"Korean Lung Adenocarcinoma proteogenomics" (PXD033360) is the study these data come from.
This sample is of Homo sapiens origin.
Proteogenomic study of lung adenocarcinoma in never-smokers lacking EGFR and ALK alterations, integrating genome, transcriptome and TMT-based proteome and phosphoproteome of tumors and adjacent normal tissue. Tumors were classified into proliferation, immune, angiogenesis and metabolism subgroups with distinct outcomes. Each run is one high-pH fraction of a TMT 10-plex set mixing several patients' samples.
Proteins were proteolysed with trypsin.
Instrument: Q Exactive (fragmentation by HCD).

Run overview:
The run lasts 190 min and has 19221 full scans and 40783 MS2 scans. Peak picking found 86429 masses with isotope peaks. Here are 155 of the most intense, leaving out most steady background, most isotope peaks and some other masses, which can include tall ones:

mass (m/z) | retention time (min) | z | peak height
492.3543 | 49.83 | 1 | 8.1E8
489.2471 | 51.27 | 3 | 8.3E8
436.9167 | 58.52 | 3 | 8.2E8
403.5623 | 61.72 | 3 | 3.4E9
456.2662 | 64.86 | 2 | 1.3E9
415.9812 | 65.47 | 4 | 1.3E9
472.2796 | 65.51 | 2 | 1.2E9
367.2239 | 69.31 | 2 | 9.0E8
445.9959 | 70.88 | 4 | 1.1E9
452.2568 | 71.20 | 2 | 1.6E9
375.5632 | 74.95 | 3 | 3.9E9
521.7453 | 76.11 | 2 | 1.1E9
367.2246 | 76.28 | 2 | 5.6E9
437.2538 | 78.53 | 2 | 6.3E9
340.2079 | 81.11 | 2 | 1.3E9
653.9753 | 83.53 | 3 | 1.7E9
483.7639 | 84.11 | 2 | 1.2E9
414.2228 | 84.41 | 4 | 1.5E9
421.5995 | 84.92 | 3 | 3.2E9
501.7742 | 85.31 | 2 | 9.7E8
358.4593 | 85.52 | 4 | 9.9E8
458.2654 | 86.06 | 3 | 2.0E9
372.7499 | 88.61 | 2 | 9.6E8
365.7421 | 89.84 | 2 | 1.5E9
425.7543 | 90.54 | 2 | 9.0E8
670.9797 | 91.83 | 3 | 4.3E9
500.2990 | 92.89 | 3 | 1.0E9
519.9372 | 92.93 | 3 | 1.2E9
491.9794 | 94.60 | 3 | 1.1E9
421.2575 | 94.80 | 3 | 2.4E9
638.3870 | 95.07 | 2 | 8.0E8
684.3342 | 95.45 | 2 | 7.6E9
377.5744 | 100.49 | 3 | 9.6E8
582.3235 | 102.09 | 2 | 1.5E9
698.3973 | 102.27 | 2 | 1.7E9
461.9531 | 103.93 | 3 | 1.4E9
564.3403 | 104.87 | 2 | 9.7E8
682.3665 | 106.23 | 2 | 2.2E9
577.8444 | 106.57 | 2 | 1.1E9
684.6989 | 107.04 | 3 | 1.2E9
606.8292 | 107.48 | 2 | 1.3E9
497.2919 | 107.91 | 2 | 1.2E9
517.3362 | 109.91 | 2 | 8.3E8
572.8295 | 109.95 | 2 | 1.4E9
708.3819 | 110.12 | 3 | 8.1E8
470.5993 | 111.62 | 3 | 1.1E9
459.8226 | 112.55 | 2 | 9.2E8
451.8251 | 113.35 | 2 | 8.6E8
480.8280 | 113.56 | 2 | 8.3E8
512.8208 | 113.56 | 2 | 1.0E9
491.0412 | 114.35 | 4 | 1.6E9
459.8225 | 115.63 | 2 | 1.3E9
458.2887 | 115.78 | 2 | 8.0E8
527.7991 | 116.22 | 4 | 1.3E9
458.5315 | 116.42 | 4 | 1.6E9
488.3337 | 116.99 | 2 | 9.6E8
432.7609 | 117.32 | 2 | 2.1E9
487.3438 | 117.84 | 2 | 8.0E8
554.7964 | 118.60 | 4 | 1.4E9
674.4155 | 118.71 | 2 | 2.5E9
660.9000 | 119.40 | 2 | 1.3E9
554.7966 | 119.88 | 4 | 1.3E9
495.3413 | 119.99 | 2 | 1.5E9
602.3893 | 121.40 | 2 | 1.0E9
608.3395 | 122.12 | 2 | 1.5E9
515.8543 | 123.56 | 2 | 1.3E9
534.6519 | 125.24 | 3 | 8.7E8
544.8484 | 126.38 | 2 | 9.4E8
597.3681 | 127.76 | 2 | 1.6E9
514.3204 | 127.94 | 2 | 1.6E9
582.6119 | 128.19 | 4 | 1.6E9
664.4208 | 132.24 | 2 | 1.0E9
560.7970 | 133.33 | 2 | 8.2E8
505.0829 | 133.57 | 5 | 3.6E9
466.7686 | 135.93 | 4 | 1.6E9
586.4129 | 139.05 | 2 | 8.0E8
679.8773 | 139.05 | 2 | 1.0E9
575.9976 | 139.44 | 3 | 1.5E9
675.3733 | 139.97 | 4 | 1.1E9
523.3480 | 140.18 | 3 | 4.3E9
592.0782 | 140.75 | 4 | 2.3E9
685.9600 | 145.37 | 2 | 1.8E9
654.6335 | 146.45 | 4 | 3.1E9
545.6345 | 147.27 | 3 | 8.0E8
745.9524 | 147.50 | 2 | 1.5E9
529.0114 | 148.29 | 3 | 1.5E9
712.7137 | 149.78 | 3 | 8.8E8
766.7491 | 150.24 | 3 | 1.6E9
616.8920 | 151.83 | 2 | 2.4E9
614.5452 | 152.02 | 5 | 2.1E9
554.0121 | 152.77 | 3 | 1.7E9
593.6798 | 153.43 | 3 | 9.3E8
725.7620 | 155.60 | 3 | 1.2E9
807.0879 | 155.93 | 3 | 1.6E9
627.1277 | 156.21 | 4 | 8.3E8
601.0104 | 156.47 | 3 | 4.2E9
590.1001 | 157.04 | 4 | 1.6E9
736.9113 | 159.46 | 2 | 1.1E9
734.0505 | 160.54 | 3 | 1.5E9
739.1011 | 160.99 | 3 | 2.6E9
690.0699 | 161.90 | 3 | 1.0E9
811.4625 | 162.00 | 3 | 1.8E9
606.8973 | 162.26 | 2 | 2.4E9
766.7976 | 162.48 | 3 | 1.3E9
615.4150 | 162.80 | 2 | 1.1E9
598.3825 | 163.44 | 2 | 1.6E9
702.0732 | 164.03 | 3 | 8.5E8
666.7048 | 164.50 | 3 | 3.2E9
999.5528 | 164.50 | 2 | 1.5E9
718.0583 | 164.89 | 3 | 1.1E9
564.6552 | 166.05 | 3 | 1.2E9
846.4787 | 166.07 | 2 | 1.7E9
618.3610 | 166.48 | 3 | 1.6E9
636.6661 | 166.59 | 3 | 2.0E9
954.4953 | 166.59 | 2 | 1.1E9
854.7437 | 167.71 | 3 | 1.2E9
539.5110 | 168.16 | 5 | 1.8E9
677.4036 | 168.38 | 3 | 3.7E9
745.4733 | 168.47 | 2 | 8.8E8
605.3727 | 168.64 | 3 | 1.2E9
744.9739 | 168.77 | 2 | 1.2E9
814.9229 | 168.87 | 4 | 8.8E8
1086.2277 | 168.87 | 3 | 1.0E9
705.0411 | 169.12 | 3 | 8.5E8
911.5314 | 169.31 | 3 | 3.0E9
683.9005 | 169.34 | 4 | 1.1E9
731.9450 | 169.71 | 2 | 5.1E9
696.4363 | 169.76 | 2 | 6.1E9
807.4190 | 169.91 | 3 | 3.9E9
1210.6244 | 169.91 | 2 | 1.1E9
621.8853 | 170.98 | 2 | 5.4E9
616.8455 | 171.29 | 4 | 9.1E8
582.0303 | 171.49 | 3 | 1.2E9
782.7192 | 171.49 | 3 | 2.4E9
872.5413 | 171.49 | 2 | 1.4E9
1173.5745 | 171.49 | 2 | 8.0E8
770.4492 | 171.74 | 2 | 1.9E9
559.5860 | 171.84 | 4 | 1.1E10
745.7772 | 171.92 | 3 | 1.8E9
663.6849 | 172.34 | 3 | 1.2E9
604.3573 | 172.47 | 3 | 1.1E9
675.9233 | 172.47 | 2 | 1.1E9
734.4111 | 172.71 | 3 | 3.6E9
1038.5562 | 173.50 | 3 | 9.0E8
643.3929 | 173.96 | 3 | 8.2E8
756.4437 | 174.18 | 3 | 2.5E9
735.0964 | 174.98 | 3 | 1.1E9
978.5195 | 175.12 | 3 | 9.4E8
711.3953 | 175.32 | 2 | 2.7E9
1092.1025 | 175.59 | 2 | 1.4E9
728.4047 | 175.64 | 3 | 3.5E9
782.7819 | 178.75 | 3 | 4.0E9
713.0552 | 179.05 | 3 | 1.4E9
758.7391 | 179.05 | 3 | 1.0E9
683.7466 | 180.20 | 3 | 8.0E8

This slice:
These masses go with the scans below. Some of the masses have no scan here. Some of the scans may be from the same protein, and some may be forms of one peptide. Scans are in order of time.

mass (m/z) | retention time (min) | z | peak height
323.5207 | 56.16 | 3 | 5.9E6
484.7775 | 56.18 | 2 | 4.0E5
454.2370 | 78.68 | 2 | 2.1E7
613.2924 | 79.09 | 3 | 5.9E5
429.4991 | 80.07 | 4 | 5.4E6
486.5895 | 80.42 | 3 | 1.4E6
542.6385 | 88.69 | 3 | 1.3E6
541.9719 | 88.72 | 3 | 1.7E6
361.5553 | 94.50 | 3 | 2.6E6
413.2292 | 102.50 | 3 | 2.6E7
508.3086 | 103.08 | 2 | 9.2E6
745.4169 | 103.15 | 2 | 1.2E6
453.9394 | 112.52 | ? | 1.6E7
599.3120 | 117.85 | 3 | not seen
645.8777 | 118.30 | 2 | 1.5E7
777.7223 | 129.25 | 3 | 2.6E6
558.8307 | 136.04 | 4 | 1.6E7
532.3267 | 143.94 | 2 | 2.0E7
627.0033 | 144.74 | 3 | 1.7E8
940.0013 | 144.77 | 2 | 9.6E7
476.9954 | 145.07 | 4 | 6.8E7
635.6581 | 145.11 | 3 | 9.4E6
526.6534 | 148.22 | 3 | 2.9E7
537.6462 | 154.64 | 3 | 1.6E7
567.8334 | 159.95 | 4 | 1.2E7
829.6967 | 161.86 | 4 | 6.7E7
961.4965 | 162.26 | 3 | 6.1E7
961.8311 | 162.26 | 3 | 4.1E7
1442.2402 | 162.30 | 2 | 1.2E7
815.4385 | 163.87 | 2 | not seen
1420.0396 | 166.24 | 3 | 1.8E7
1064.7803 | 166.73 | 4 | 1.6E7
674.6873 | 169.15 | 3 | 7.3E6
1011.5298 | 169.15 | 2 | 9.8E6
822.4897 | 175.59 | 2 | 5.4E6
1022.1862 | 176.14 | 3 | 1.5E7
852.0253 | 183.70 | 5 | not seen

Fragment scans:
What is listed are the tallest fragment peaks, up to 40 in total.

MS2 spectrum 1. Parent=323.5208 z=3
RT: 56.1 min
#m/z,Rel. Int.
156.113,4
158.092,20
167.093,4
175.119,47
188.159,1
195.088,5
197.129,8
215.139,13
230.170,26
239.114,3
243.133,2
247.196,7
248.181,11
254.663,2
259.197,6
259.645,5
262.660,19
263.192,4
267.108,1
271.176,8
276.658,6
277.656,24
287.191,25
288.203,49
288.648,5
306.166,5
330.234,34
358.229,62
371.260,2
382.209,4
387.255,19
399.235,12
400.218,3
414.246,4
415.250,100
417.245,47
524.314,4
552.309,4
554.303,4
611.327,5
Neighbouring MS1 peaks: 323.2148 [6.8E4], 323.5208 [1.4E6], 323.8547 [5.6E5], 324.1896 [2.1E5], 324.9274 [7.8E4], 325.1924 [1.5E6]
Fragment assignments:
  175.119 y(1) +R
  288.203 y(2) +I
  417.245 y(3) +E
  554.303 y(4) +H
  277.656 y(4)++
  611.327 y(5) +G
  306.166 y(5)++
  287.191 b(1) +[TMT6plex]-G
  358.229 b(2) +A
  415.250 b(3) +G
  552.309 b(4) +H
  276.658 b(4)++
  158.092 y(1)-NH3
  271.176 y(2)-NH3
  399.235 y(3)-H2O
  400.218 y(3)-NH3
  259.197 a(1)
  330.234 a(2)
  387.255 a(3)
  524.314 a(4)
  167.093 int GH-CO
  195.088 int GH
  215.139 int EI-CO
  239.114 int HE-CO
  243.133 int EI
  267.108 int HE
  230.170 tag ion
Interpretation: [TMT6plex]-GAGHEIR
Posterior probability: 99%
Source protein: CYFIP-related Rac1 interactor B (CYRIB, Q9NUQ9)

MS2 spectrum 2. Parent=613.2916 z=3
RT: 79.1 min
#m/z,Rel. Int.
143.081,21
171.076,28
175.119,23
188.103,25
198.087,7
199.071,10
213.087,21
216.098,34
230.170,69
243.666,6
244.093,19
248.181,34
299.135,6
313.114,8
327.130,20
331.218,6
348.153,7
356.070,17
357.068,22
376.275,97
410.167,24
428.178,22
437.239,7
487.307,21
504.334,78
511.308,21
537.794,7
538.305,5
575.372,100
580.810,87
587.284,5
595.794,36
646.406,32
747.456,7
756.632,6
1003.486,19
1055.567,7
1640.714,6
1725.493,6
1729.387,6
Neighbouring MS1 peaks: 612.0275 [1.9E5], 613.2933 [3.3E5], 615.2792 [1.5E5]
Fragment assignments: no assignments
Interpretation: no reliable match

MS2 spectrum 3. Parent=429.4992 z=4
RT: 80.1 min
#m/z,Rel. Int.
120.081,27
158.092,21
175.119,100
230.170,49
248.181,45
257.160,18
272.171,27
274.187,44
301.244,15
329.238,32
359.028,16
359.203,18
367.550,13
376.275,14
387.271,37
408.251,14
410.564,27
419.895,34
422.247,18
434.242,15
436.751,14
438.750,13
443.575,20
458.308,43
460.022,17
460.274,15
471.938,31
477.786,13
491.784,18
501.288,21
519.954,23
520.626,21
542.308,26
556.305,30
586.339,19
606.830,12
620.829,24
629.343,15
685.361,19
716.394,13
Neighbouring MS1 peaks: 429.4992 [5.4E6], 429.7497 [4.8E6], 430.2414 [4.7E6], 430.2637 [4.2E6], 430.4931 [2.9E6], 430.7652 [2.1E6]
Fragment assignments:
  175.119 y(1) +R
  274.187 y(2) +V
  387.271 y(3) +L
  458.308 y(4) +A
  716.394 y(6) +EE
  436.751 y(7)++ +R
  329.238 b(1) +[TMT6plex]-V
  422.247 b(5)++
  629.343 b(8)++ +REE
  419.895 b(8)+++
  443.575 b(9)+++ +A
  158.092 y(1)-NH3
  257.160 y(2)-NH3
  685.361 y(11)-NH3++
  491.784 b(6)-NH3++
  556.305 b(7)-NH3++
  620.829 b(8)-NH3++
  301.244 a(1)
  230.170 tag ion
Interpretation: [TMT6plex]-VTRQEREEALVR
Posterior probability: 99%
Source protein: Leucine-rich melanocyte differentiation-associated protein (LRMDA, Q9H2I8)

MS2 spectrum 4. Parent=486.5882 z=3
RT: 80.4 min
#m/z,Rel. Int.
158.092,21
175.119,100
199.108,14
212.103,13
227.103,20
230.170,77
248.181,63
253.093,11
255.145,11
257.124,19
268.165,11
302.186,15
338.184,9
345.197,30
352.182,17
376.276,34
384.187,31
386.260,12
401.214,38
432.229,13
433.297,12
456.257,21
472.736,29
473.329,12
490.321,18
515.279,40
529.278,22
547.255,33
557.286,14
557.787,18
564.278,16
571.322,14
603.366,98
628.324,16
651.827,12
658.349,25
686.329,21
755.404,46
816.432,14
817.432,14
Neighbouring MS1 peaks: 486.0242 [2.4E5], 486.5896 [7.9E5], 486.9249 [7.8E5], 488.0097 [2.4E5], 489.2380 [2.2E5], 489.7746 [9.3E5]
Fragment assignments:
  175.119 y(1) +R
  401.214 y(3) +PE
  571.322 y(5) +GI
  658.349 y(6) +S
  755.404 y(7) +P
  456.257 y(8)++ +R
  557.286 y(10)++ +SN[Deamidated]
  345.197 b(1) +[TMT6plex]-D
  432.229 b(2) +S
  547.255 b(3) +N[Deamidated]
  352.182 b(4)++ +R
  472.736 b(7)++ +PSG
  529.278 b(8)++ +I
  158.092 y(1)-NH3
  384.187 y(3)-NH3
  686.329 b(4)-NH3
  199.108 int PE-CO
  227.103 int PE
  268.165 int GIP
  230.170 tag ion
  557.787 y(10)++ isotope
Interpretation: [TMT6plex]-DSN[Deamidated]RPSGIPER
Posterior probability: 99%
Source protein: Immunoglobulin lambda variable 3-9 (IGLV3-9, A0A075B6K5) (or a close relative)

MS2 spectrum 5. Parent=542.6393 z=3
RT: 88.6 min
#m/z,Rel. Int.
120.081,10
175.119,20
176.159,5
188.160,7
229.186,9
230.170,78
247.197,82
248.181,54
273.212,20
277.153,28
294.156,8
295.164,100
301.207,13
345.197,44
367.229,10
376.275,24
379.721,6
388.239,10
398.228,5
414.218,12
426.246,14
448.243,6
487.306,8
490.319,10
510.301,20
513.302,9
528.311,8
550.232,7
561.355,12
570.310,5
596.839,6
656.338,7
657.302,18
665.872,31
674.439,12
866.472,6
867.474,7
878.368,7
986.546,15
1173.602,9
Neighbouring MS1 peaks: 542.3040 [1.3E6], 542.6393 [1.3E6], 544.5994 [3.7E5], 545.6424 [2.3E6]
Fragment assignments:
  175.119 y(1) +R
  656.338 y(6)
  866.472 y(8) +PL
  301.207 b(1) +[TMT6plex]-A
  379.721 b(5)++
  513.302 b(8)++ +PLG
  273.212 a(1)
  230.170 tag ion
  867.474 y(8) isotope
Interpretation: [TMT6plex]-AATERPLGPPTER at M+2
Posterior probability: 70%
Source protein: Nidogen-1 (NID1, P14543), if the peptide is right

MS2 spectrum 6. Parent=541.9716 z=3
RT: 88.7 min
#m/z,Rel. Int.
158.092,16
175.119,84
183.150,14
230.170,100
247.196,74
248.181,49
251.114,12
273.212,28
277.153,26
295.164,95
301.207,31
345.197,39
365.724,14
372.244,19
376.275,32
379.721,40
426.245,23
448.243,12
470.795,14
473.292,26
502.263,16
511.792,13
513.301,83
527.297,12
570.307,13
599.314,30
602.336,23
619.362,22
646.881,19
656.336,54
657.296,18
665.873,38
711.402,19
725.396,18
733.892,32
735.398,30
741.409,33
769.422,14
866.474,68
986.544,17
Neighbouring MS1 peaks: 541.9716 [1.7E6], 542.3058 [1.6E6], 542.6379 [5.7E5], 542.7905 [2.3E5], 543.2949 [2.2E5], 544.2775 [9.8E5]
Fragment assignments:
  175.119 y(1) +R
  502.263 y(4) +PTE
  599.314 y(5) +P
  656.336 y(6) +G
  769.422 y(7) +L
  866.474 y(8) +P
  511.792 y(9)++ +R
  301.207 b(1) +[TMT6plex]-A
  372.244 b(2) +A
  473.292 b(3) +T
  602.336 b(4) +E
  379.721 b(5)++ +R
  513.301 b(8)++ +PLG
  725.396 b(12)++
  158.092 y(1)-NH3
  741.409 b(5)-NH3
  273.212 a(1)
  230.170 tag ion
Interpretation: [TMT6plex]-AATERPLGPPTER
Posterior probability: 99%
Source protein: Nidogen-1 (NID1, P14543)

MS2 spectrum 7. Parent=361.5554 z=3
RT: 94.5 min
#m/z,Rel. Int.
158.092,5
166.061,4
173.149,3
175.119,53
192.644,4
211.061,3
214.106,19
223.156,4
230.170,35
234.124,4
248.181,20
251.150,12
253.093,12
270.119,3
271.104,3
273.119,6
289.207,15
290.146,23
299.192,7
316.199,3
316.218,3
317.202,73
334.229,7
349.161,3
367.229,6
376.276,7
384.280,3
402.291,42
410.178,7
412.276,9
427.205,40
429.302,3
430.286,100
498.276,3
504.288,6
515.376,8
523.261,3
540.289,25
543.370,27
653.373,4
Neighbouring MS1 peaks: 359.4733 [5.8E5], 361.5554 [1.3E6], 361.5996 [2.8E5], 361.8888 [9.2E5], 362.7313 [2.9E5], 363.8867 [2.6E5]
Fragment assignments: no assignments
Interpretation: no peptide assigned

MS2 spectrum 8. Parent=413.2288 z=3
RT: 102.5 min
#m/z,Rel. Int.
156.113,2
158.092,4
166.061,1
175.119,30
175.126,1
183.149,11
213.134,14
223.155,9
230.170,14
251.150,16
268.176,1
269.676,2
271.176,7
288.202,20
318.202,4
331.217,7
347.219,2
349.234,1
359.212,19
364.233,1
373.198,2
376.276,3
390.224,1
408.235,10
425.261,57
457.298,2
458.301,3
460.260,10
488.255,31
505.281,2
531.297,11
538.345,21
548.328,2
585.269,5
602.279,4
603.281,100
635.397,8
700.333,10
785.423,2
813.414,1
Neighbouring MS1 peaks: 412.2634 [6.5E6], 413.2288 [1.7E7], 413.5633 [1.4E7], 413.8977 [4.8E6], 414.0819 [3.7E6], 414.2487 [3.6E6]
Fragment assignments:
  175.119 y(1) +R
  288.202 y(2) +L
  425.261 y(3) +H
  213.134 y(3)++
  538.345 y(4) +I
  269.676 y(4)++
  635.397 y(5) +P
  318.202 y(5)++
  359.212 b(1) +[TMT6plex]-E
  488.255 b(2) +E
  603.281 b(3) +D
  700.333 b(4) +P
  813.414 b(5) +I
  158.092 y(1)-NH3
  271.176 y(2)-NH3
  408.235 y(3)-NH3
  585.269 b(3)-H2O
  331.217 a(1)
  460.260 a(2)
  785.423 a(5)
  223.155 int IH-CO
  251.150 int IH
  364.233 int IHL
  230.170 tag ion
Interpretation: [TMT6plex]-EEDPIHLR
Posterior probability: 99%
Source protein: Low affinity immunoglobulin gamma Fc region receptor III-B (FCGR3B, O75015) (or a close relative)

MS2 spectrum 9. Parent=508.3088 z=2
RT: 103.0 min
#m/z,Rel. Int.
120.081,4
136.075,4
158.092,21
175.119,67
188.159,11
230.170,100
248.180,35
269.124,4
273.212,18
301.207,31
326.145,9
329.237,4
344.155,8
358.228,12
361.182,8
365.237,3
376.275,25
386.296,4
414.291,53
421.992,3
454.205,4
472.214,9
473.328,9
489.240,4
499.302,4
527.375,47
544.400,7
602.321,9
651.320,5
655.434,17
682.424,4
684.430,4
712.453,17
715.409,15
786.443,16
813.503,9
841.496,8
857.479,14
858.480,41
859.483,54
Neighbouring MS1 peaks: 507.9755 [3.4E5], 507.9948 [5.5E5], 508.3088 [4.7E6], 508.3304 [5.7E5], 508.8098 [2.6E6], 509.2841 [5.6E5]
Fragment assignments:
  175.119 y(1) +R
  361.182 y(3) +GE
  489.240 y(4) +Q
  602.321 y(5) +L
  715.409 y(6) +L
  301.207 b(1) +[TMT6plex]-A
  414.291 b(2) +L
  527.375 b(3) +L
  655.434 b(4) +Q
  712.453 b(5) +G
  841.496 b(6) +E
  158.092 y(1)-NH3
  344.155 y(3)-NH3
  472.214 y(4)-NH3
  273.212 a(1)
  386.296 a(2)
  813.503 a(6)
  499.302 precursor-H2O++
  230.170 tag ion
Interpretation: [TMT6plex]-ALLQGER
Posterior probability: 99%
Source protein: Pleckstrin homology-like domain family B member 1 (PHLDB1, Q86UU1)

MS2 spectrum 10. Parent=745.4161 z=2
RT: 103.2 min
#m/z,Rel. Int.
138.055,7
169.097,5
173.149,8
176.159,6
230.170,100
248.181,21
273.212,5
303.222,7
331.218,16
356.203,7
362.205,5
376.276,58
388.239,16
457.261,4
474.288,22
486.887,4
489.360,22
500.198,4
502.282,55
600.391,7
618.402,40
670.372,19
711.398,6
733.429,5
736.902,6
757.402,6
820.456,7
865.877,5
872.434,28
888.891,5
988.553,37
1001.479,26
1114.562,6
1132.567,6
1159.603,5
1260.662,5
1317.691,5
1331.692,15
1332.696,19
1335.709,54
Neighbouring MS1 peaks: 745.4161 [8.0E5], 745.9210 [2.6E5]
Fragment assignments:
  376.276 y(1) +K[TMT6plex]
  489.360 y(2) +I
  618.402 y(3) +E
  733.429 y(4) +D
  820.456 y(5) +S
  988.553 y(7) +PA
  331.218 b(1) +[TMT6plex]-T
  388.239 b(2) +G
  502.282 b(3) +N
  670.372 b(5) +PA
  757.402 b(6) +S
  872.434 b(7) +D
  1001.479 b(8) +E
  1114.562 b(9) +I
  600.391 y(3)-H2O
  303.222 a(1)
  474.288 a(3)
  736.902 precursor-NH3++
  169.097 int PA
  500.198 int PASDE
  230.170 tag ion
Interpretation: [TMT6plex]-TGNPASDEIK[TMT6plex]
Posterior probability: 99%
Source protein: von Willebrand factor (VWF, P04275)

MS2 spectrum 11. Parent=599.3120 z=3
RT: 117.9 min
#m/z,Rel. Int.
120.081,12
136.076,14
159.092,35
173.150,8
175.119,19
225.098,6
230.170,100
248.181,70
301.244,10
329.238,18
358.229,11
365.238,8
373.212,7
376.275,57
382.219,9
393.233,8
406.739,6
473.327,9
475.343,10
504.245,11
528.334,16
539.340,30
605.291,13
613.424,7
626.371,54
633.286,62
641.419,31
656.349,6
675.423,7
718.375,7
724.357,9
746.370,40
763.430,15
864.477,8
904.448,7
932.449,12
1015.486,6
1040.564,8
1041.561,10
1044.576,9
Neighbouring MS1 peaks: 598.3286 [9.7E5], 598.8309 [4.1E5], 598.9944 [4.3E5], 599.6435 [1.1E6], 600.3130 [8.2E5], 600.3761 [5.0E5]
Fragment assignments:
  376.275 y(1) +K[TMT6plex]
  539.340 y(2) +Y
  626.371 y(3) +S
  763.430 y(4) +H
  382.219 y(4)++
  864.477 y(5) +T
  504.245 b(2) +[TMT6plex]-C[Carbamidomethyl]N
  633.286 b(3) +E
  746.370 b(4) +I
  932.449 b(5) +W
  373.212 y(4)-H2O++
  1015.486 b(6)-H2O
  605.291 a(3)
  718.375 a(4)
  904.448 a(5)
  225.098 int HS
  136.076 imm(Y)
  159.092 imm(W)
  230.170 tag ion
Interpretation: [TMT6plex]-C[Carbamidomethyl]NEIWTHSYK[TMT6plex]
Posterior probability: 99%
Source protein: Folate receptor alpha (FOLR1, P15328)

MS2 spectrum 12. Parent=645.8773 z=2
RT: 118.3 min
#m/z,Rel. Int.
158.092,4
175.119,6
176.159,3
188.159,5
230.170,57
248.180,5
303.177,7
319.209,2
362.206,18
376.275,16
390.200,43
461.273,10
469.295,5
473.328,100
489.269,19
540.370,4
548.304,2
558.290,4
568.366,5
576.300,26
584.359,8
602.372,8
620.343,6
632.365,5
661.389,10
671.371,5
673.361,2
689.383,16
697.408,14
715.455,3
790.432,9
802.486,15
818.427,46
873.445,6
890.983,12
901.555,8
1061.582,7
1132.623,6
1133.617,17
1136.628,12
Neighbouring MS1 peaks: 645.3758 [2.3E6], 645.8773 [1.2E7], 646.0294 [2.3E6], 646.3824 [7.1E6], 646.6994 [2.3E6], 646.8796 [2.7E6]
Fragment assignments:
  376.275 y(1) +K[TMT6plex]
  473.328 y(2) +P
  602.372 y(3) +E
  715.455 y(4) +L
  802.486 y(5) +S
  901.555 y(6) +V
  390.200 b(1) +[TMT6plex]-C[Carbamidomethyl]
  489.269 b(2) +V
  576.300 b(3) +S
  689.383 b(4) +L
  818.427 b(5) +E
  584.359 y(3)-H2O
  558.290 b(3)-H2O
  671.371 b(4)-H2O
  362.206 a(1)
  461.273 a(2)
  548.304 a(3)
  661.389 a(4)
  790.432 a(5)
  230.170 tag ion
Interpretation: [TMT6plex]-C[Carbamidomethyl]VSLEPK[TMT6plex]
Posterior probability: 99%
Source protein: Protein unc-45 homolog A (UNC45A, Q9H3U1)

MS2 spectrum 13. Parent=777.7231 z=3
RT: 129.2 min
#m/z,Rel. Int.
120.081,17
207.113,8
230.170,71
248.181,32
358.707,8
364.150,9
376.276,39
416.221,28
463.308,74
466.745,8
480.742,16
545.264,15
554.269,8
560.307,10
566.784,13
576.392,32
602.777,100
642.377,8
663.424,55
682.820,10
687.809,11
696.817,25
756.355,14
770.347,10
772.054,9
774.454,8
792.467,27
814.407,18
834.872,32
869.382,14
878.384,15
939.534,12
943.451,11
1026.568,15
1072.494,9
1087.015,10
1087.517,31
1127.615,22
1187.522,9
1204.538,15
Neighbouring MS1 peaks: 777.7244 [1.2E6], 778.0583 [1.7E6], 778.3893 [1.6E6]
Fragment assignments:
  376.276 y(1) +K[TMT6plex]
  463.308 y(2) +S
  576.392 y(3) +L
  663.424 y(4) +S
  792.467 y(5) +E
  939.534 y(6) +F
  1026.568 y(7) +S
  1127.615 y(8) +T
  560.307 b(3) +[TMT6plex]-GLC[Carbamidomethyl]
  358.707 b(4)++ +R
  416.221 b(5)++ +D
  480.742 b(6)++ +E
  545.264 b(7)++ +E
  1204.538 b(8) +D
  602.777 b(8)++
  696.817 b(10)++ +TS
  770.347 b(11)++ +F
  834.872 b(12)++ +E
  878.384 b(13)++ +S
  774.454 y(5)-H2O
  814.407 b(5)-NH3
  943.451 b(6)-NH3
  1072.494 b(7)-NH3
  1187.522 b(8)-NH3
  687.809 b(10)-H2O++
  869.382 b(13)-H2O++
  772.054 precursor-NH3+++
  364.150 int SFE
  120.081 imm(F)
  230.170 tag ion
Interpretation: [TMT6plex]-GLC[Carbamidomethyl]RDEEDTSFESLSK[TMT6plex]
Posterior probability: 99%
Source protein: TRAF family member-associated NF-kappa-B activator (TANK, Q92844)

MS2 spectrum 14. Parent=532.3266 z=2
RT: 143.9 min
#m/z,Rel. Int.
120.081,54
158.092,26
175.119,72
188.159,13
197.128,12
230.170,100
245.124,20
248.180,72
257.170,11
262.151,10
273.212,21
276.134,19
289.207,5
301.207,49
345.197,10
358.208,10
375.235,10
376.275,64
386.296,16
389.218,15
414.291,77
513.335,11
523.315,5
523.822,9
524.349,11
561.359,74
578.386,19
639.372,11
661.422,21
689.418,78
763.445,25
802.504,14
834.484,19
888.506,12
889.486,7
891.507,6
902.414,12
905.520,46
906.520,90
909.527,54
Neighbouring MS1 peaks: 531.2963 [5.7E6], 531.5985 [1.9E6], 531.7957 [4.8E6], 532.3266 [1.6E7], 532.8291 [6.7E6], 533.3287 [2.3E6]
Fragment assignments:
  175.119 y(1) +R
  262.151 y(2) +S
  375.235 y(3) +L
  763.445 y(6) +LFQ
  301.207 b(1) +[TMT6plex]-A
  414.291 b(2) +L
  561.359 b(3) +F
  689.418 b(4) +Q
  802.504 b(5) +L
  158.092 y(1)-NH3
  245.124 y(2)-NH3
  358.208 y(3)-NH3
  273.212 a(1)
  386.296 a(2)
  661.422 a(4)
  276.134 int FQ
  389.218 int LFQ
  120.081 imm(F)
  230.170 tag ion
Interpretation: [TMT6plex]-ALFQLSR
Posterior probability: 99%
Source protein: Protein unc-45 homolog A (UNC45A, Q9H3U1)

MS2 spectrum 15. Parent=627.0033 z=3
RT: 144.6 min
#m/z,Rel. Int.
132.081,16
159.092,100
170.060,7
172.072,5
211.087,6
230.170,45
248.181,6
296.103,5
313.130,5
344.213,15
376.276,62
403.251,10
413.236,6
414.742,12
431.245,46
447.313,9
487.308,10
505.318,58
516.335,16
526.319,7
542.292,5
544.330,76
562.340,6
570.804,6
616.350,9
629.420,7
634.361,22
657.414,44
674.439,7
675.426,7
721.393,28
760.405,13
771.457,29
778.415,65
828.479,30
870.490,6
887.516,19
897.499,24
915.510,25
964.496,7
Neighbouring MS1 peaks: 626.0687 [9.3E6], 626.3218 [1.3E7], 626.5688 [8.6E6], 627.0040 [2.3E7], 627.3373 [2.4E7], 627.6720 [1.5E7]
Fragment assignments:
  376.276 y(1) +K[TMT6plex]
  505.318 y(2) +E
  634.361 y(3) +E
  721.393 y(4) +S
  778.415 y(5) +G
  964.496 y(6) +W
  344.213 b(1) +[TMT6plex]-N
  431.245 b(2) +S
  544.330 b(3) +L
  657.414 b(4) +L
  771.457 b(5) +N
  828.479 b(6) +G
  915.510 b(7) +S
  487.308 y(2)-H2O
  616.350 y(3)-H2O
  760.405 y(5)-H2O
  413.236 b(2)-H2O
  526.319 b(3)-H2O
  897.499 b(7)-H2O
  403.251 a(2)
  516.335 a(3)
  629.420 a(4)
  887.516 a(7)
  172.072 int NG
  159.092 imm(W)
  230.170 tag ion
Interpretation: [TMT6plex]-NSLLNGSWGSEEK[TMT6plex]
Posterior probability: 99%
Source protein: Galectin-4 (LGALS4, P56470)

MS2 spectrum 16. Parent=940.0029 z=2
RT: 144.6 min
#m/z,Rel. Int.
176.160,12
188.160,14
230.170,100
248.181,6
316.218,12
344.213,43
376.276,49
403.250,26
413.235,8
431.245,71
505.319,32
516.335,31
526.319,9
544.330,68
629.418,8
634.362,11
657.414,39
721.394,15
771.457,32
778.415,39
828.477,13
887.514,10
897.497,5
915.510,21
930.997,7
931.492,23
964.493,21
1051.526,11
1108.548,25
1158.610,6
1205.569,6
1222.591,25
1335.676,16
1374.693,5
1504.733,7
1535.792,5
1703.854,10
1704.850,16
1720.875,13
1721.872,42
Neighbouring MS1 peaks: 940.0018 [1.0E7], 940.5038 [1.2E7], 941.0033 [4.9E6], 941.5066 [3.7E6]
The same neutral mass as scan 15, at another charge and at about the same time. The peaks in common include scan 15's b(6), b(7), y(1), y(2), y(3), y(4), y(5) and y(6).
Fragment assignments:
  376.276 y(1) +K[TMT6plex]
  505.319 y(2) +E
  634.362 y(3) +E
  721.394 y(4) +S
  778.415 y(5) +G
  964.493 y(6) +W
  1051.526 y(7) +S
  1108.548 y(8) +G
  1222.591 y(9) +N
  1335.676 y(10) +L
  1535.792 y(12) +SL
  344.213 b(1) +[TMT6plex]-N
  431.245 b(2) +S
  544.330 b(3) +L
  657.414 b(4) +L
  771.457 b(5) +N
  828.477 b(6) +G
  915.510 b(7) +S
  1158.610 b(9) +WG
  1374.693 b(11) +SE
  1205.569 y(9)-NH3
  413.235 b(2)-H2O
  526.319 b(3)-H2O
  897.497 b(7)-H2O
  316.218 a(1)
  403.250 a(2)
  516.335 a(3)
  629.418 a(4)
  887.514 a(7)
  930.997 precursor-H2O++
  931.492 precursor-NH3++
  230.170 tag ion
Interpretation: [TMT6plex]-NSLLNGSWGSEEK[TMT6plex]
Posterior probability: 99%
Source protein: Galectin-4 (LGALS4, P56470)

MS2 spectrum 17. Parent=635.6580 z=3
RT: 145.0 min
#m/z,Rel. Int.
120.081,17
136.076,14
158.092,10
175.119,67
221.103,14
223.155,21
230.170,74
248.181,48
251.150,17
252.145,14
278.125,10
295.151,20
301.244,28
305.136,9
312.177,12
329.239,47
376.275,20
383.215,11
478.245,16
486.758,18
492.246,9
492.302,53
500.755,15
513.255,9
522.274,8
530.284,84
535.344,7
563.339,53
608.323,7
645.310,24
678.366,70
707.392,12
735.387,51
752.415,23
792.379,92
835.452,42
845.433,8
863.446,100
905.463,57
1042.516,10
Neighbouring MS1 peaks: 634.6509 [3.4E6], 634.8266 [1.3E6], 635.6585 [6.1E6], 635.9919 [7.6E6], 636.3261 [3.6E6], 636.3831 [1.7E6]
Fragment assignments:
  175.119 y(1) +R
  312.177 y(2) +H
  383.215 y(3) +A
  530.284 y(4) +F
  645.310 y(5) +D
  792.379 y(6) +F
  905.463 y(7) +L
  1042.516 y(8) +H
  329.239 b(1) +[TMT6plex]-V
  492.302 b(2) +Y
  563.339 b(3) +A
  678.366 b(4) +N[Deamidated]
  735.387 b(5) +G
  863.446 b(6) +Q
  500.755 b(7)++ +H
  158.092 y(1)-NH3
  295.151 y(2)-NH3
  513.255 y(4)-NH3
  845.433 b(6)-H2O
  492.246 b(7)-NH3++
  301.244 a(1)
  535.344 a(3)
  707.392 a(5)
  835.452 a(6)
  223.155 int HL-CO
  251.150 int HL
  120.081 imm(F)
  136.076 imm(Y)
  230.170 tag ion
Interpretation: [TMT6plex]-VYAN[Deamidated]GQHLFDFAHR
Posterior probability: 99%
Source protein: Galectin-4 (LGALS4, P56470)

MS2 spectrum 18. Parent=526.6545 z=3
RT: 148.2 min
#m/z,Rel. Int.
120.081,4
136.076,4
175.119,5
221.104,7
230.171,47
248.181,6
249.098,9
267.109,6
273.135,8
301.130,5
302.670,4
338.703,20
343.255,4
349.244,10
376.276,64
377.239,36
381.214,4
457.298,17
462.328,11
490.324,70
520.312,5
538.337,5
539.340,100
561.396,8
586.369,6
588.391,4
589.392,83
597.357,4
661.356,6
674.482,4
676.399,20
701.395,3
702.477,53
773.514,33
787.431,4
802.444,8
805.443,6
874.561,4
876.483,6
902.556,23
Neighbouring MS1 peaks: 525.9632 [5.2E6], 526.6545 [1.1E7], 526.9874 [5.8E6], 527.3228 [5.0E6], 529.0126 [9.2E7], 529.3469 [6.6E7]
Fragment assignments:
  376.276 y(1) +K[TMT6plex]
  539.340 y(2) +Y
  676.399 y(3) +H
  338.703 y(3)++
  805.443 y(4) +E
  876.483 y(5) +A
  377.239 b(1) +[TMT6plex]-F
  490.324 b(2) +I
  589.392 b(3) +V
  702.477 b(4) +L
  773.514 b(5) +A
  902.556 b(6) +E
  520.312 b(7)++ +H
  787.431 y(4)-H2O
  349.244 a(1)
  462.328 a(2)
  561.396 a(3)
  674.482 a(4)
  874.561 a(6)
  249.098 int EH-H2O
  267.109 int EH
  273.135 int HY-CO
  301.130 int HY
  120.081 imm(F)
  136.076 imm(Y)
  230.171 tag ion
Interpretation: [TMT6plex]-FIVLAEHYK[TMT6plex]
Posterior probability: 99%
Source protein: Galectin-4 (LGALS4, P56470)

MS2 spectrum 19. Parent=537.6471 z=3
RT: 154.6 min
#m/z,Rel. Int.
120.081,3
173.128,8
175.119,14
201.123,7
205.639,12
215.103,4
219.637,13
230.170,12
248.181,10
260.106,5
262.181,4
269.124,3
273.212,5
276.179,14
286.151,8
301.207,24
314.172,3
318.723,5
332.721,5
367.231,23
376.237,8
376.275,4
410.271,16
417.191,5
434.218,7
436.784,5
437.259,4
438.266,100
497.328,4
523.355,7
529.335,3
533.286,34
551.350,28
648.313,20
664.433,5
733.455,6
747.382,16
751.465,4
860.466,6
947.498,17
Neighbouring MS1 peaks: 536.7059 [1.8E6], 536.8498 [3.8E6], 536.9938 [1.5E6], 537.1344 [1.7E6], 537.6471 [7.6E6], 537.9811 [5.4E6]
Fragment assignments:
  175.119 y(1) +R
  434.218 y(3) +MQ
  533.286 y(4) +V
  648.313 y(5) +D
  747.382 y(6) +V
  860.466 y(7) +L
  947.498 y(8) +S
  301.207 b(1) +[TMT6plex]-A
  438.266 b(2) +H
  219.637 b(2)++
  551.350 b(3) +L
  276.179 b(3)++
  664.433 b(4) +L
  332.721 b(4)++
  751.465 b(5) +S
  376.237 b(5)++
  286.151 y(2)-NH3
  417.191 y(3)-NH3
  733.455 b(5)-H2O
  367.231 b(5)-H2O++
  273.212 a(1)
  410.271 a(2)
  523.355 a(3)
  173.128 int LS-CO
  201.123 int LS
  215.103 int VD
  260.106 int MQ
  314.172 int VDV
  230.170 tag ion
Interpretation: [TMT6plex]-AHLLSLVDVMQR
Posterior probability: 99%
Source protein: von Willebrand factor (VWF, P04275)

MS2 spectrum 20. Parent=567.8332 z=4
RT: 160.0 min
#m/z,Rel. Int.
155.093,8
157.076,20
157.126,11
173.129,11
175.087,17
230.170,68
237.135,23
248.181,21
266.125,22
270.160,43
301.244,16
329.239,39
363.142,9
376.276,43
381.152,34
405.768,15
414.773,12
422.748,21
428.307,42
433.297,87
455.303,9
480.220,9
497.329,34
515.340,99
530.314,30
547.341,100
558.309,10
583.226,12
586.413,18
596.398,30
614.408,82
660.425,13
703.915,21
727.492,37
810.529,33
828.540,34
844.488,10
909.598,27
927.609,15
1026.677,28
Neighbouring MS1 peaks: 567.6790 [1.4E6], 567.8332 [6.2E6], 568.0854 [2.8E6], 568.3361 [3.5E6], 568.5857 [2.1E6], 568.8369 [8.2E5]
Fragment assignments:
  376.276 y(1) +K[TMT6plex]
  433.297 y(2) +G
  547.341 y(3) +N
  660.425 y(4) +L
  329.239 b(1) +[TMT6plex]-V
  428.307 b(2) +V
  515.340 b(3) +S
  614.408 b(4) +V
  727.492 b(5) +L
  828.540 b(6) +T
  927.609 b(7) +V
  1026.677 b(8) +V
  703.915 b(11)++ +HQD
  530.314 y(3)-NH3
  497.329 b(3)-H2O
  596.398 b(4)-H2O
  810.529 b(6)-H2O
  909.598 b(7)-H2O
  301.244 a(1)
  586.413 a(4)
  237.135 int VH
  266.125 int HQ
  381.152 int HQD
  480.220 int VHQD
  583.226 int HQDW[Oxidation]
  230.170 tag ion
Interpretation: [TMT6plex]-VVSVLTVVHQDW[Oxidation]LNGK[TMT6plex]
Posterior probability: 90%
Source protein: Immunoglobulin heavy constant gamma 2 (IGHG2, P01859)

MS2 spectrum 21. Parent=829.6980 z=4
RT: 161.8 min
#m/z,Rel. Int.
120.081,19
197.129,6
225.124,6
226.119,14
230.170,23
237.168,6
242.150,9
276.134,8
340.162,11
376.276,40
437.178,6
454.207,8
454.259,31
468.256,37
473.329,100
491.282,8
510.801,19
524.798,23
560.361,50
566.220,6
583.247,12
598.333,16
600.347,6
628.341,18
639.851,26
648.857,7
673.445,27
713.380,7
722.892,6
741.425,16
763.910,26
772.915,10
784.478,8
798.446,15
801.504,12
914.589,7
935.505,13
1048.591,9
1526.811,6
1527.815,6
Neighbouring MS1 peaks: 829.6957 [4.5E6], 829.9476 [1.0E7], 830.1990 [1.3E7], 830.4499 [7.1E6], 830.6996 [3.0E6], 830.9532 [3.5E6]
Fragment assignments:
  376.276 y(1) +K[TMT6plex]
  473.329 y(2) +P
  237.168 y(2)++
  560.361 y(3) +S
  673.445 y(4) +L
  801.504 y(5) +Q
  914.589 y(6) +L
  491.282 b(2) +[TMT6plex]-FN
  628.341 b(3) +H
  741.425 b(4) +L
  798.446 b(5) +G
  935.505 b(6) +H
  468.256 b(6)++
  1048.591 b(7) +I
  524.798 b(7)++
  598.333 b(8)++ +F
  648.857 b(9)++ +T
  772.915 b(11)++ +FT
  784.478 y(5)-NH3
  639.851 b(9)-H2O++
  713.380 b(10)-H2O++
  1526.811 b(11)-H2O
  763.910 b(11)-H2O++
  600.347 a(3)
  226.119 int PQ
  242.150 int QL
  276.134 int FQ
  340.162 int PQN
  454.207 int PQNN
  583.247 int PQNNE
  120.081 imm(F)
  230.170 tag ion
  1527.815 b(11)-H2O isotope
Interpretation: [TMT6plex]-FNHLGHIFTFTPQNNEFQLQLSPK[TMT6plex]
Posterior probability: 99%
Source protein: von Willebrand factor (VWF, P04275)

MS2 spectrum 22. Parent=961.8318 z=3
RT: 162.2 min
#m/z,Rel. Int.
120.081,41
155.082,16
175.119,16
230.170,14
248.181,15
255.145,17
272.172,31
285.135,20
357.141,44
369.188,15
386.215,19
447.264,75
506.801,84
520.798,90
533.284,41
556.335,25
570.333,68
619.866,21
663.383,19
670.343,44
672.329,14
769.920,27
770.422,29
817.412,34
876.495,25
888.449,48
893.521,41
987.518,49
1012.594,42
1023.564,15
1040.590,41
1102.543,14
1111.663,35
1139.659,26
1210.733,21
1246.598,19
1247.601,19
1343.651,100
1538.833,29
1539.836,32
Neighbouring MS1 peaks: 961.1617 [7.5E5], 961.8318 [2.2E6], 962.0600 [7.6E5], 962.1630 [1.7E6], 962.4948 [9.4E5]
Fragment assignments:
  175.119 y(1) +R
  272.172 y(2) +P
  386.215 y(3) +N
  533.284 y(4) +F
  670.343 y(5) +H
  817.412 y(6) +F
  888.449 y(7) +A
  987.518 y(8) +V
  1102.543 y(9) +D
  1246.598 y(11) +GS
  1343.651 y(12) +P
  672.329 y(12)++
  893.521 b(5)
  447.264 b(5)++
  1040.590 b(6) +F
  520.798 b(6)++
  1139.659 b(7) +V
  570.333 b(7)++
  619.866 b(8)++ +V
  1538.833 b(11) +GQD
  769.920 b(11)++
  255.145 y(2)-NH3
  369.188 y(3)-NH3
  663.383 b(3)-NH3
  876.495 b(5)-NH3
  1023.564 b(6)-NH3
  1012.594 a(6)
  1111.663 a(7)
  155.082 int PG
  285.135 int FH
  357.141 int DPGS
  120.081 imm(F)
  230.170 tag ion
  770.422 b(11)++ isotope
  1247.601 y(11) isotope
  1539.836 b(11) isotope
Interpretation: [TMT6plex]-RFFVNFVVGQDPGSDVAFHFNPR at M+2
Posterior probability: 99%
Source protein: Galectin-4 (LGALS4, P56470)

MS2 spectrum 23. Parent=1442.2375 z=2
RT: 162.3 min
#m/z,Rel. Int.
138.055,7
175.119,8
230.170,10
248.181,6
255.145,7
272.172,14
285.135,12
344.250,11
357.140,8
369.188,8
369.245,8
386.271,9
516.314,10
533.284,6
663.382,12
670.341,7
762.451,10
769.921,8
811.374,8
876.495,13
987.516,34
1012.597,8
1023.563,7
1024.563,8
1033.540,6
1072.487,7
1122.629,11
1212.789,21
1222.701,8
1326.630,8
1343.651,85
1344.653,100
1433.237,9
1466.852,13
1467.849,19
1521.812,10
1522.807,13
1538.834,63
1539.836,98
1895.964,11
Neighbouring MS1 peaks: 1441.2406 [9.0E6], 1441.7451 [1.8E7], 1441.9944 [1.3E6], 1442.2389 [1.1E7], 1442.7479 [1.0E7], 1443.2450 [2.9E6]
Fragment assignments:
  175.119 y(1) +R
  272.172 y(2) +P
  533.284 y(4) +FN
  670.341 y(5) +H
  987.516 y(8) +VAF
  1343.651 y(12)
  386.271 b(1) +[TMT6plex]-R
  1538.834 b(11)
  769.921 b(11)++
  255.145 y(2)-NH3
  369.188 y(3)-NH3
  1326.630 y(12)-NH3
  516.314 b(2)-NH3
  663.382 b(3)-NH3
  762.451 b(4)-NH3
  876.495 b(5)-NH3
  1023.563 b(6)-NH3
  1122.629 b(7)-NH3
  1521.812 b(11)-NH3
  285.135 int FH
  357.140 int DPGS
  230.170 tag ion
  1024.563 b(6)-NH3 isotope
  1344.653 y(12) isotope
  1522.807 b(11)-NH3 isotope
  1539.836 b(11) isotope
Interpretation: [TMT6plex]-RFFVNFVVGQDPGSDVAFHFNPR at M+2
Posterior probability: 50%
Alternatives: [TMT6plex]-RFFVNFVVGQ[Deamidated]DPGSDVAFHFNPR at M+1 [40%]
Either deamidation, or the instrument picked a heavier isotope.
Source protein: Galectin-4 (LGALS4, P56470)

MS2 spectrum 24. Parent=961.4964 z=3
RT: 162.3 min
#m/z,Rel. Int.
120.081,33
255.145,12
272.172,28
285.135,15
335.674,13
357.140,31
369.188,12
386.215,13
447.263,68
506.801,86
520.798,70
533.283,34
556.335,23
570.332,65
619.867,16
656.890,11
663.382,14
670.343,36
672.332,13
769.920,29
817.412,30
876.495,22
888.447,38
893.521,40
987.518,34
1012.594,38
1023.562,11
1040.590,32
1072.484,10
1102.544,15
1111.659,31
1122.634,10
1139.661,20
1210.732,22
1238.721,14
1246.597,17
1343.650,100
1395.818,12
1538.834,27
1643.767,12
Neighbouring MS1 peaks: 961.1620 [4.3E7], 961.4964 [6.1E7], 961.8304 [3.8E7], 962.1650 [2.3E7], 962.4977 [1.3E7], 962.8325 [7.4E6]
Fragment assignments:
  272.172 y(2) +PR
  386.215 y(3) +N
  533.283 y(4) +F
  670.343 y(5) +H
  335.674 y(5)++
  817.412 y(6) +F
  888.447 y(7) +A
  987.518 y(8) +V
  1102.544 y(9) +D
  1246.597 y(11) +GS
  1343.650 y(12) +P
  672.332 y(12)++
  1643.767 y(15) +GQD
  893.521 b(5)
  447.263 b(5)++
  1040.590 b(6) +F
  520.798 b(6)++
  1139.661 b(7) +V
  570.332 b(7)++
  1238.721 b(8) +V
  619.867 b(8)++
  1538.834 b(11) +GQD
  769.920 b(11)++
  255.145 y(2)-NH3
  369.188 y(3)-NH3
  663.382 b(3)-NH3
  876.495 b(5)-NH3
  1023.562 b(6)-NH3
  1122.634 b(7)-NH3
  1012.594 a(6)
  1111.659 a(7)
  1210.732 a(8)
  285.135 int FH
  357.140 int DPGS
  120.081 imm(F)
Interpretation: [TMT6plex]-RFFVNFVVGQDPGSDVAFHFNPR at M+1
Posterior probability: 99%
Source protein: Galectin-4 (LGALS4, P56470)

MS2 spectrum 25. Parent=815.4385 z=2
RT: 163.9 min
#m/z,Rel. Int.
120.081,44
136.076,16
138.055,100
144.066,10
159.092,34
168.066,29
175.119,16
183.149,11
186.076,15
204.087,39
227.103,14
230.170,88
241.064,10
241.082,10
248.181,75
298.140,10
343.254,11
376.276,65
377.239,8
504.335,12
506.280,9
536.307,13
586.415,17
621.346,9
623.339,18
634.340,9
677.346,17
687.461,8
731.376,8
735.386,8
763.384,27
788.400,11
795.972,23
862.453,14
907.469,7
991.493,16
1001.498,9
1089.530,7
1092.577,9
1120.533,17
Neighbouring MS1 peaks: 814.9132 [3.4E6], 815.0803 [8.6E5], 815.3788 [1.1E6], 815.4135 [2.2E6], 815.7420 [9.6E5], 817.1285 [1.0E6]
Fragment assignments: no assignments
Interpretation: no reliable match

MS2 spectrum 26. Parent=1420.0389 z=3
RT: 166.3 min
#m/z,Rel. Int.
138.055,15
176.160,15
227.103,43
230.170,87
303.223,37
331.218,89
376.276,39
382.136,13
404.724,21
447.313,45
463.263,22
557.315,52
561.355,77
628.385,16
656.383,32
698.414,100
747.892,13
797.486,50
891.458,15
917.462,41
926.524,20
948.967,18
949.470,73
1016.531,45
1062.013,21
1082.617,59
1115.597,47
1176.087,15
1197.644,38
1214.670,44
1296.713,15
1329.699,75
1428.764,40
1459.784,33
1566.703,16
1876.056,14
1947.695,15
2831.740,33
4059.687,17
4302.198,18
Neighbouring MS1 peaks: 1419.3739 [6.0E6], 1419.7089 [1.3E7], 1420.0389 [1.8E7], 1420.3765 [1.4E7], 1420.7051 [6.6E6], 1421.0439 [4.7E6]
Fragment assignments:
  376.276 y(1) +K[TMT6plex]
  447.313 y(2) +A
  561.355 y(3) +N
  698.414 y(4) +H
  797.486 y(5) +V
  926.524 y(6) +E
  1082.617 y(8) +GV
  1197.644 y(9) +D
  1296.713 y(10) +V
  1459.784 y(11) +Y
  331.218 b(1) +[TMT6plex]-T
  557.315 b(3) +PE
  656.383 b(4) +V
  917.462 b(6) +TC[Carbamidomethyl]
  1016.531 b(7) +V
  1115.597 b(8) +V
  1214.670 b(9) +V
  1329.699 b(10) +D
  1428.764 b(11) +V
  891.458 b(14)++ +SHE
  948.967 b(15)++ +D
  1062.013 b(17)++ +PE
  303.223 a(1)
  628.385 a(4)
  227.103 int PE
  382.136 int HED
  230.170 tag ion
  949.470 b(15)++ isotope
Interpretation: [TMT6plex]-TPEVTC[Carbamidomethyl]VVVDVSHEDPEVQFNWYVDGVEVHNAK[TMT6plex] at M+2
Posterior probability: 90%
Alternatives: [TMT6plex]-TPEVTC[Carbamidomethyl]VVVDVSHEDPEVQ[Deamidated]FNWYVDGVEVHNAK[TMT6plex] at M+1 [5%]
Either deamidation, or the instrument picked a heavier isotope.
Source protein: Immunoglobulin heavy constant gamma 2 (IGHG2, P01859)

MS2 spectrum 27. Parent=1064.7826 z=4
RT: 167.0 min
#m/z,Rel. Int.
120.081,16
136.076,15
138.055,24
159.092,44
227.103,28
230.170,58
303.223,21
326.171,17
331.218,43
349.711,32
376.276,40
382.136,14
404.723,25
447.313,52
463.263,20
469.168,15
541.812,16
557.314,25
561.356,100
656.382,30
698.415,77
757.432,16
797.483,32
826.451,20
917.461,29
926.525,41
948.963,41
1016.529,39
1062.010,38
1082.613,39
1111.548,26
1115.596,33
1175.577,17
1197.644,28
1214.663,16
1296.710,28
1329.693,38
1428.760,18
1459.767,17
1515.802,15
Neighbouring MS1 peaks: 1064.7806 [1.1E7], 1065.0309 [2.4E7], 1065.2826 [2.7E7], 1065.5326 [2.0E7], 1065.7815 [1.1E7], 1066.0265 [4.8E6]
Fragment assignments:
  376.276 y(1) +K[TMT6plex]
  447.313 y(2) +A
  561.356 y(3) +N
  698.415 y(4) +H
  349.711 y(4)++
  797.483 y(5) +V
  926.525 y(6) +E
  1082.613 y(8) +GV
  541.812 y(8)++
  1197.644 y(9) +D
  1296.710 y(10) +V
  1459.767 y(11) +Y
  331.218 b(1) +[TMT6plex]-T
  557.314 b(3) +PE
  656.382 b(4) +V
  757.432 b(5) +T
  917.461 b(6) +C[Carbamidomethyl]
  1016.529 b(7) +V
  1115.596 b(8) +V
  1214.663 b(9) +V
  1329.693 b(10) +D
  1428.760 b(11) +V
  1515.802 b(12) +S
  948.963 b(15)++ +HED
  1062.010 b(17)++ +PE
  1111.548 b(18)++ +V
  1175.577 b(19)++ +Q
  303.223 a(1)
  227.103 int PE
  326.171 int PEV
  382.136 int HED
  469.168 int SHED
  120.081 imm(F)
  136.076 imm(Y)
  159.092 imm(W)
  230.170 tag ion
Interpretation: [TMT6plex]-TPEVTC[Carbamidomethyl]VVVDVSHEDPEVQFNWYVDGVEVHNAK[TMT6plex]
Posterior probability: 99%
Source protein: Immunoglobulin heavy constant gamma 2 (IGHG2, P01859)

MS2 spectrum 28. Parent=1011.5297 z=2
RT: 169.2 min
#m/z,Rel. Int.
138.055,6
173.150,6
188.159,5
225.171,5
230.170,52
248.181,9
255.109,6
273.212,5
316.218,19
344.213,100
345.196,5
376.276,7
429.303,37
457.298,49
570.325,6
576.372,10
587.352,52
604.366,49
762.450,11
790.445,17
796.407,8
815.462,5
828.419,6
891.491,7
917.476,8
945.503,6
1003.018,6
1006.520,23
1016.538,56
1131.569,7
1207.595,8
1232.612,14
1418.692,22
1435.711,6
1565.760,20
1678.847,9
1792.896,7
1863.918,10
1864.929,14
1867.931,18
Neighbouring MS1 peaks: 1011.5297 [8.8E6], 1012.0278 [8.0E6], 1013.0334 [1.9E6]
Fragment assignments:
  587.352 y(5)
  815.462 y(7) +LD
  1016.538 y(9) +SN
  1131.569 y(10) +D
  1232.612 y(11) +T
  1418.692 y(12) +W
  1565.760 y(13) +F
  1678.847 y(14) +I
  344.213 b(1) +[TMT6plex]-N
  457.298 b(2) +I
  604.366 b(3) +F
  790.445 b(4) +W
  891.491 b(5) +T
  1006.520 b(6) +D
  1207.595 b(8) +SN
  1435.711 b(10) +LD
  796.407 b(11)++ +R
  917.476 b(13)++ +IE
  570.325 y(5)-NH3
  316.218 a(1)
  429.303 a(2)
  576.372 a(3)
  762.450 a(4)
  1003.018 precursor-NH3++
  230.170 tag ion
Interpretation: [TMT6plex]-NIFWTDSNLDRIEVA
Posterior probability: 99%
Source protein: Nidogen-1 (NID1, P14543)

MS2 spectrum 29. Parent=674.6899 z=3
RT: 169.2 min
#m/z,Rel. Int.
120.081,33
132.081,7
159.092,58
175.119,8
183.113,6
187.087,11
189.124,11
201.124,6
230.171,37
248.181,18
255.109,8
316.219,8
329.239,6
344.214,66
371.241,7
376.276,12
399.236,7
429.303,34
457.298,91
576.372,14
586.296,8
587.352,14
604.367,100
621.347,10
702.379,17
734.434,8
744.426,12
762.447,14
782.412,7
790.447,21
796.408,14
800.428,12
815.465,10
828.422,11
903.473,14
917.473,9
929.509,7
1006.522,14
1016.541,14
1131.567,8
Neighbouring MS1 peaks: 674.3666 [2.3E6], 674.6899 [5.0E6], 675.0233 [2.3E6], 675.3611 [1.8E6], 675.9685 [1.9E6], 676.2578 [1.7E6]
The same neutral mass as scan 28, in a different charge state and at about the same time. Shared peaks include that scan's b(4), b(6), b(11)++, b(13)++, y(5), y(7), y(9) and y(10).
Fragment assignments:
  189.124 y(2) +VA
  587.352 y(5) +RIE
  702.379 y(6) +D
  815.465 y(7) +L
  929.509 y(8) +N
  1016.541 y(9) +S
  1131.567 y(10) +D
  344.214 b(1) +[TMT6plex]-N
  457.298 b(2) +I
  604.367 b(3) +F
  790.447 b(4) +W
  1006.522 b(6) +TD
  796.408 b(11)++
  917.473 b(13)++ +IE
  316.219 a(1)
  429.303 a(2)
  576.372 a(3)
  762.447 a(4)
  399.236 int RIE
  120.081 imm(F)
  159.092 imm(W)
  230.171 tag ion
Interpretation: [TMT6plex]-NIFWTDSNLDRIEVA
Posterior probability: 99%
Source protein: Nidogen-1 (NID1, P14543)

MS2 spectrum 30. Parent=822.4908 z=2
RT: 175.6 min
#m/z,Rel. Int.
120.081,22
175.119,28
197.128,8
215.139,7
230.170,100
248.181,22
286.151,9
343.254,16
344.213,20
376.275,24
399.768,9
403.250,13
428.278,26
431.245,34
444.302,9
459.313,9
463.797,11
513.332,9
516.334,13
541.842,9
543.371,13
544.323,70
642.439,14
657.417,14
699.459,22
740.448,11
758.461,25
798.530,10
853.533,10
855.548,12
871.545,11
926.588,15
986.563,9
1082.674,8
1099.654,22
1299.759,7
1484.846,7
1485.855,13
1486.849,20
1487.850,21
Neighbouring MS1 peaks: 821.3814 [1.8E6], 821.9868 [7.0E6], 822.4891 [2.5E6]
Fragment assignments:
  175.119 y(1) +R
  986.563 y(8)
  1299.759 y(11) +SLL
  344.213 b(1) +[TMT6plex]-N
  431.245 b(2) +S
  544.323 b(3) +L
  657.417 b(4) +L
  758.461 b(5) +T
  871.545 b(6) +I
  1099.654 b(8) +LD
  286.151 y(2)-NH3
  740.448 b(5)-H2O
  853.533 b(6)-H2O
  403.250 a(2)
  516.334 a(3)
  197.128 int LT-H2O
  215.139 int LT
  230.170 tag ion
Interpretation: [TMT6plex]-NSLLTILDQLQR at M+1
Posterior probability: 99%
Source protein: Cytoplasmic dynein 2 heavy chain 1 (DYNC2H1, Q8NCM8)

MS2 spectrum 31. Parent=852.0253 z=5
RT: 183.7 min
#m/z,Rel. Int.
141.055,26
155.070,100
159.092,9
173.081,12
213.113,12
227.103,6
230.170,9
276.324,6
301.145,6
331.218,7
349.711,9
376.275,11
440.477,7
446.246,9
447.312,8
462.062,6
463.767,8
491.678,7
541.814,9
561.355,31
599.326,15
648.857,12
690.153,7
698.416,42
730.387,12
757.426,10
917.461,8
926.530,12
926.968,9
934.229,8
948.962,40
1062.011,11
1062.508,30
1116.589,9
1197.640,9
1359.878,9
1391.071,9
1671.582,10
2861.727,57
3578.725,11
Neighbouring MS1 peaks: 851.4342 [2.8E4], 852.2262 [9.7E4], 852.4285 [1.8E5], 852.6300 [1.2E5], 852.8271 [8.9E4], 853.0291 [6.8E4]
The same neutral mass as scan 27, in a different charge state, but 17 min later. Recurring here: scan 27's y(1), y(2), y(3), y(4), y(4)++, y(6), y(8)++ and y(9).
Fragment assignments:
  376.275 y(1) +K[TMT6plex]
  447.312 y(2) +A
  561.355 y(3) +N
  698.416 y(4) +H
  349.711 y(4)++
  926.530 y(6) +EV
  463.767 y(6)++
  541.814 y(8)++ +GV
  1197.640 y(9) +D
  599.326 y(9)++
  648.857 y(10)++ +V
  730.387 y(11)++ +Y
  331.218 b(1) +[TMT6plex]-T
  757.426 b(5)
  917.461 b(6) +C[Carbamidomethyl]
  948.962 b(15)++
  1062.011 b(17)++ +PE
  227.103 int PE
  159.092 imm(W)
  230.170 tag ion
Interpretation: [TMT6plex]-TPEVTC[Carbamidomethyl]VVVDVSHEDPEVQFNWYVDGVEVHNAK[TMT6plex]
Posterior probability: 90%
Source protein: Immunoglobulin heavy constant gamma 2 (IGHG2, P01859)

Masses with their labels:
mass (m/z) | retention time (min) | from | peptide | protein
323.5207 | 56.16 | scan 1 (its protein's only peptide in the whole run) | [TMT6plex]-GAGHEIR | CYRIB (rests on one peptide)
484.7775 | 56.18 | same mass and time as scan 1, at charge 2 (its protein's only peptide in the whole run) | [TMT6plex]-GAGHEIR | CYRIB (rests on one peptide)
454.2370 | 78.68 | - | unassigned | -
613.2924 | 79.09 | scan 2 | unassigned | -
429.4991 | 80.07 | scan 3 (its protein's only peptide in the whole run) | [TMT6plex]-VTRQEREEALVR | LRMDA (rests on one peptide)
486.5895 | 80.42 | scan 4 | [TMT6plex]-DSN[Deamidated]RPSGIPER | IGLV3-9 (or a close relative)
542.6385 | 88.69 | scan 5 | [TMT6plex]-AATERPLGPPTER at M+2 (uncertain) | NID1, if the peptide is right
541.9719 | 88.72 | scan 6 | [TMT6plex]-AATERPLGPPTER | NID1
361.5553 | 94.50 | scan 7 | unassigned | -
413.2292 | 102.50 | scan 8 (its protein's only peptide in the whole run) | [TMT6plex]-EEDPIHLR | FCGR3B (or a close relative) (rests on one peptide)
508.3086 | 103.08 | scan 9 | [TMT6plex]-ALLQGER | PHLDB1
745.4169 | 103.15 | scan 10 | [TMT6plex]-TGNPASDEIK[TMT6plex] | VWF
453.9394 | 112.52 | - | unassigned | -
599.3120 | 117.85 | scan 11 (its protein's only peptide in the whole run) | [TMT6plex]-C[Carbamidomethyl]NEIWTHSYK[TMT6plex] | FOLR1 (rests on one peptide)
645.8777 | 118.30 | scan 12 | [TMT6plex]-C[Carbamidomethyl]VSLEPK[TMT6plex] | UNC45A
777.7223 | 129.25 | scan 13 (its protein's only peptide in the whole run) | [TMT6plex]-GLC[Carbamidomethyl]RDEEDTSFESLSK[TMT6plex] | TANK (rests on one peptide)
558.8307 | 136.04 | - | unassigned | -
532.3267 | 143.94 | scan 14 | [TMT6plex]-ALFQLSR | UNC45A
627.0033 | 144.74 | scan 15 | [TMT6plex]-NSLLNGSWGSEEK[TMT6plex] | LGALS4
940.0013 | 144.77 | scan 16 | [TMT6plex]-NSLLNGSWGSEEK[TMT6plex] | LGALS4
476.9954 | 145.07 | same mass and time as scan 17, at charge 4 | [TMT6plex]-VYAN[Deamidated]GQHLFDFAHR | LGALS4
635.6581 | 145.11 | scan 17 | [TMT6plex]-VYAN[Deamidated]GQHLFDFAHR | LGALS4
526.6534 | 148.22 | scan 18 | [TMT6plex]-FIVLAEHYK[TMT6plex] | LGALS4
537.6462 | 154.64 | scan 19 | [TMT6plex]-AHLLSLVDVMQR | VWF
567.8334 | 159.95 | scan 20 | [TMT6plex]-VVSVLTVVHQDW[Oxidation]LNGK[TMT6plex] | IGHG2
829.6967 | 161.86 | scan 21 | [TMT6plex]-FNHLGHIFTFTPQNNEFQLQLSPK[TMT6plex] | VWF
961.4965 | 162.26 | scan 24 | [TMT6plex]-RFFVNFVVGQDPGSDVAFHFNPR at M+1 | LGALS4
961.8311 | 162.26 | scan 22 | [TMT6plex]-RFFVNFVVGQDPGSDVAFHFNPR at M+2 | LGALS4
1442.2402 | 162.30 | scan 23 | [TMT6plex]-RFFVNFVVGQDPGSDVAFHFNPR at M+2 (uncertain) | LGALS4
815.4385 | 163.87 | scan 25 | unassigned | -
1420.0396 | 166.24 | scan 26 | [TMT6plex]-TPEVTC[Carbamidomethyl]VVVDVSHEDPEVQFNWYVDGVEVHNAK[TMT6plex] at M+2 | IGHG2
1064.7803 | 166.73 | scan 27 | [TMT6plex]-TPEVTC[Carbamidomethyl]VVVDVSHEDPEVQFNWYVDGVEVHNAK[TMT6plex] | IGHG2
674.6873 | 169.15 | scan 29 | [TMT6plex]-NIFWTDSNLDRIEVA | NID1
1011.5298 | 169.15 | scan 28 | [TMT6plex]-NIFWTDSNLDRIEVA | NID1
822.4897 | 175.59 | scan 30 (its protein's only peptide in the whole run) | [TMT6plex]-NSLLTILDQLQR at M+1 | DYNC2H1 (rests on one peptide)
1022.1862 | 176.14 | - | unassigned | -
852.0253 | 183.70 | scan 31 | [TMT6plex]-TPEVTC[Carbamidomethyl]VVVDVSHEDPEVQFNWYVDGVEVHNAK[TMT6plex] | IGHG2

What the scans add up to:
- Scans 6, 28 and 29: 2 peptides of Nidogen-1 (NID1, P14543). These scans cover residues 337-349 and 1034-1048 of its 1247 residues. Scan 5 may belong here too.
- Scans 10, 19 and 21: 3 peptides of von Willebrand factor (VWF, P04275). These scans cover residues 1608-1617, 1752-1763 and 2052-2075 of its 2813 residues.
- Scans 12 and 14: 2 peptides of Protein unc-45 homolog A (UNC45A, Q9H3U1). These scans cover residues 118-124 and 573-579 of its 944 residues.
- Scans 15, 16, 17, 18, 22, 23 and 24: 4 peptides of Galectin-4 (LGALS4, P56470). These scans cover residues 45-67, 105-113, 249-261 and 287-300 of its 323 residues.
- Scans 20, 26, 27 and 31: 2 peptides of Immunoglobulin heavy constant gamma 2 (IGHG2, P01859). These scans cover residues 135-167 and 181-196 of its 395 residues.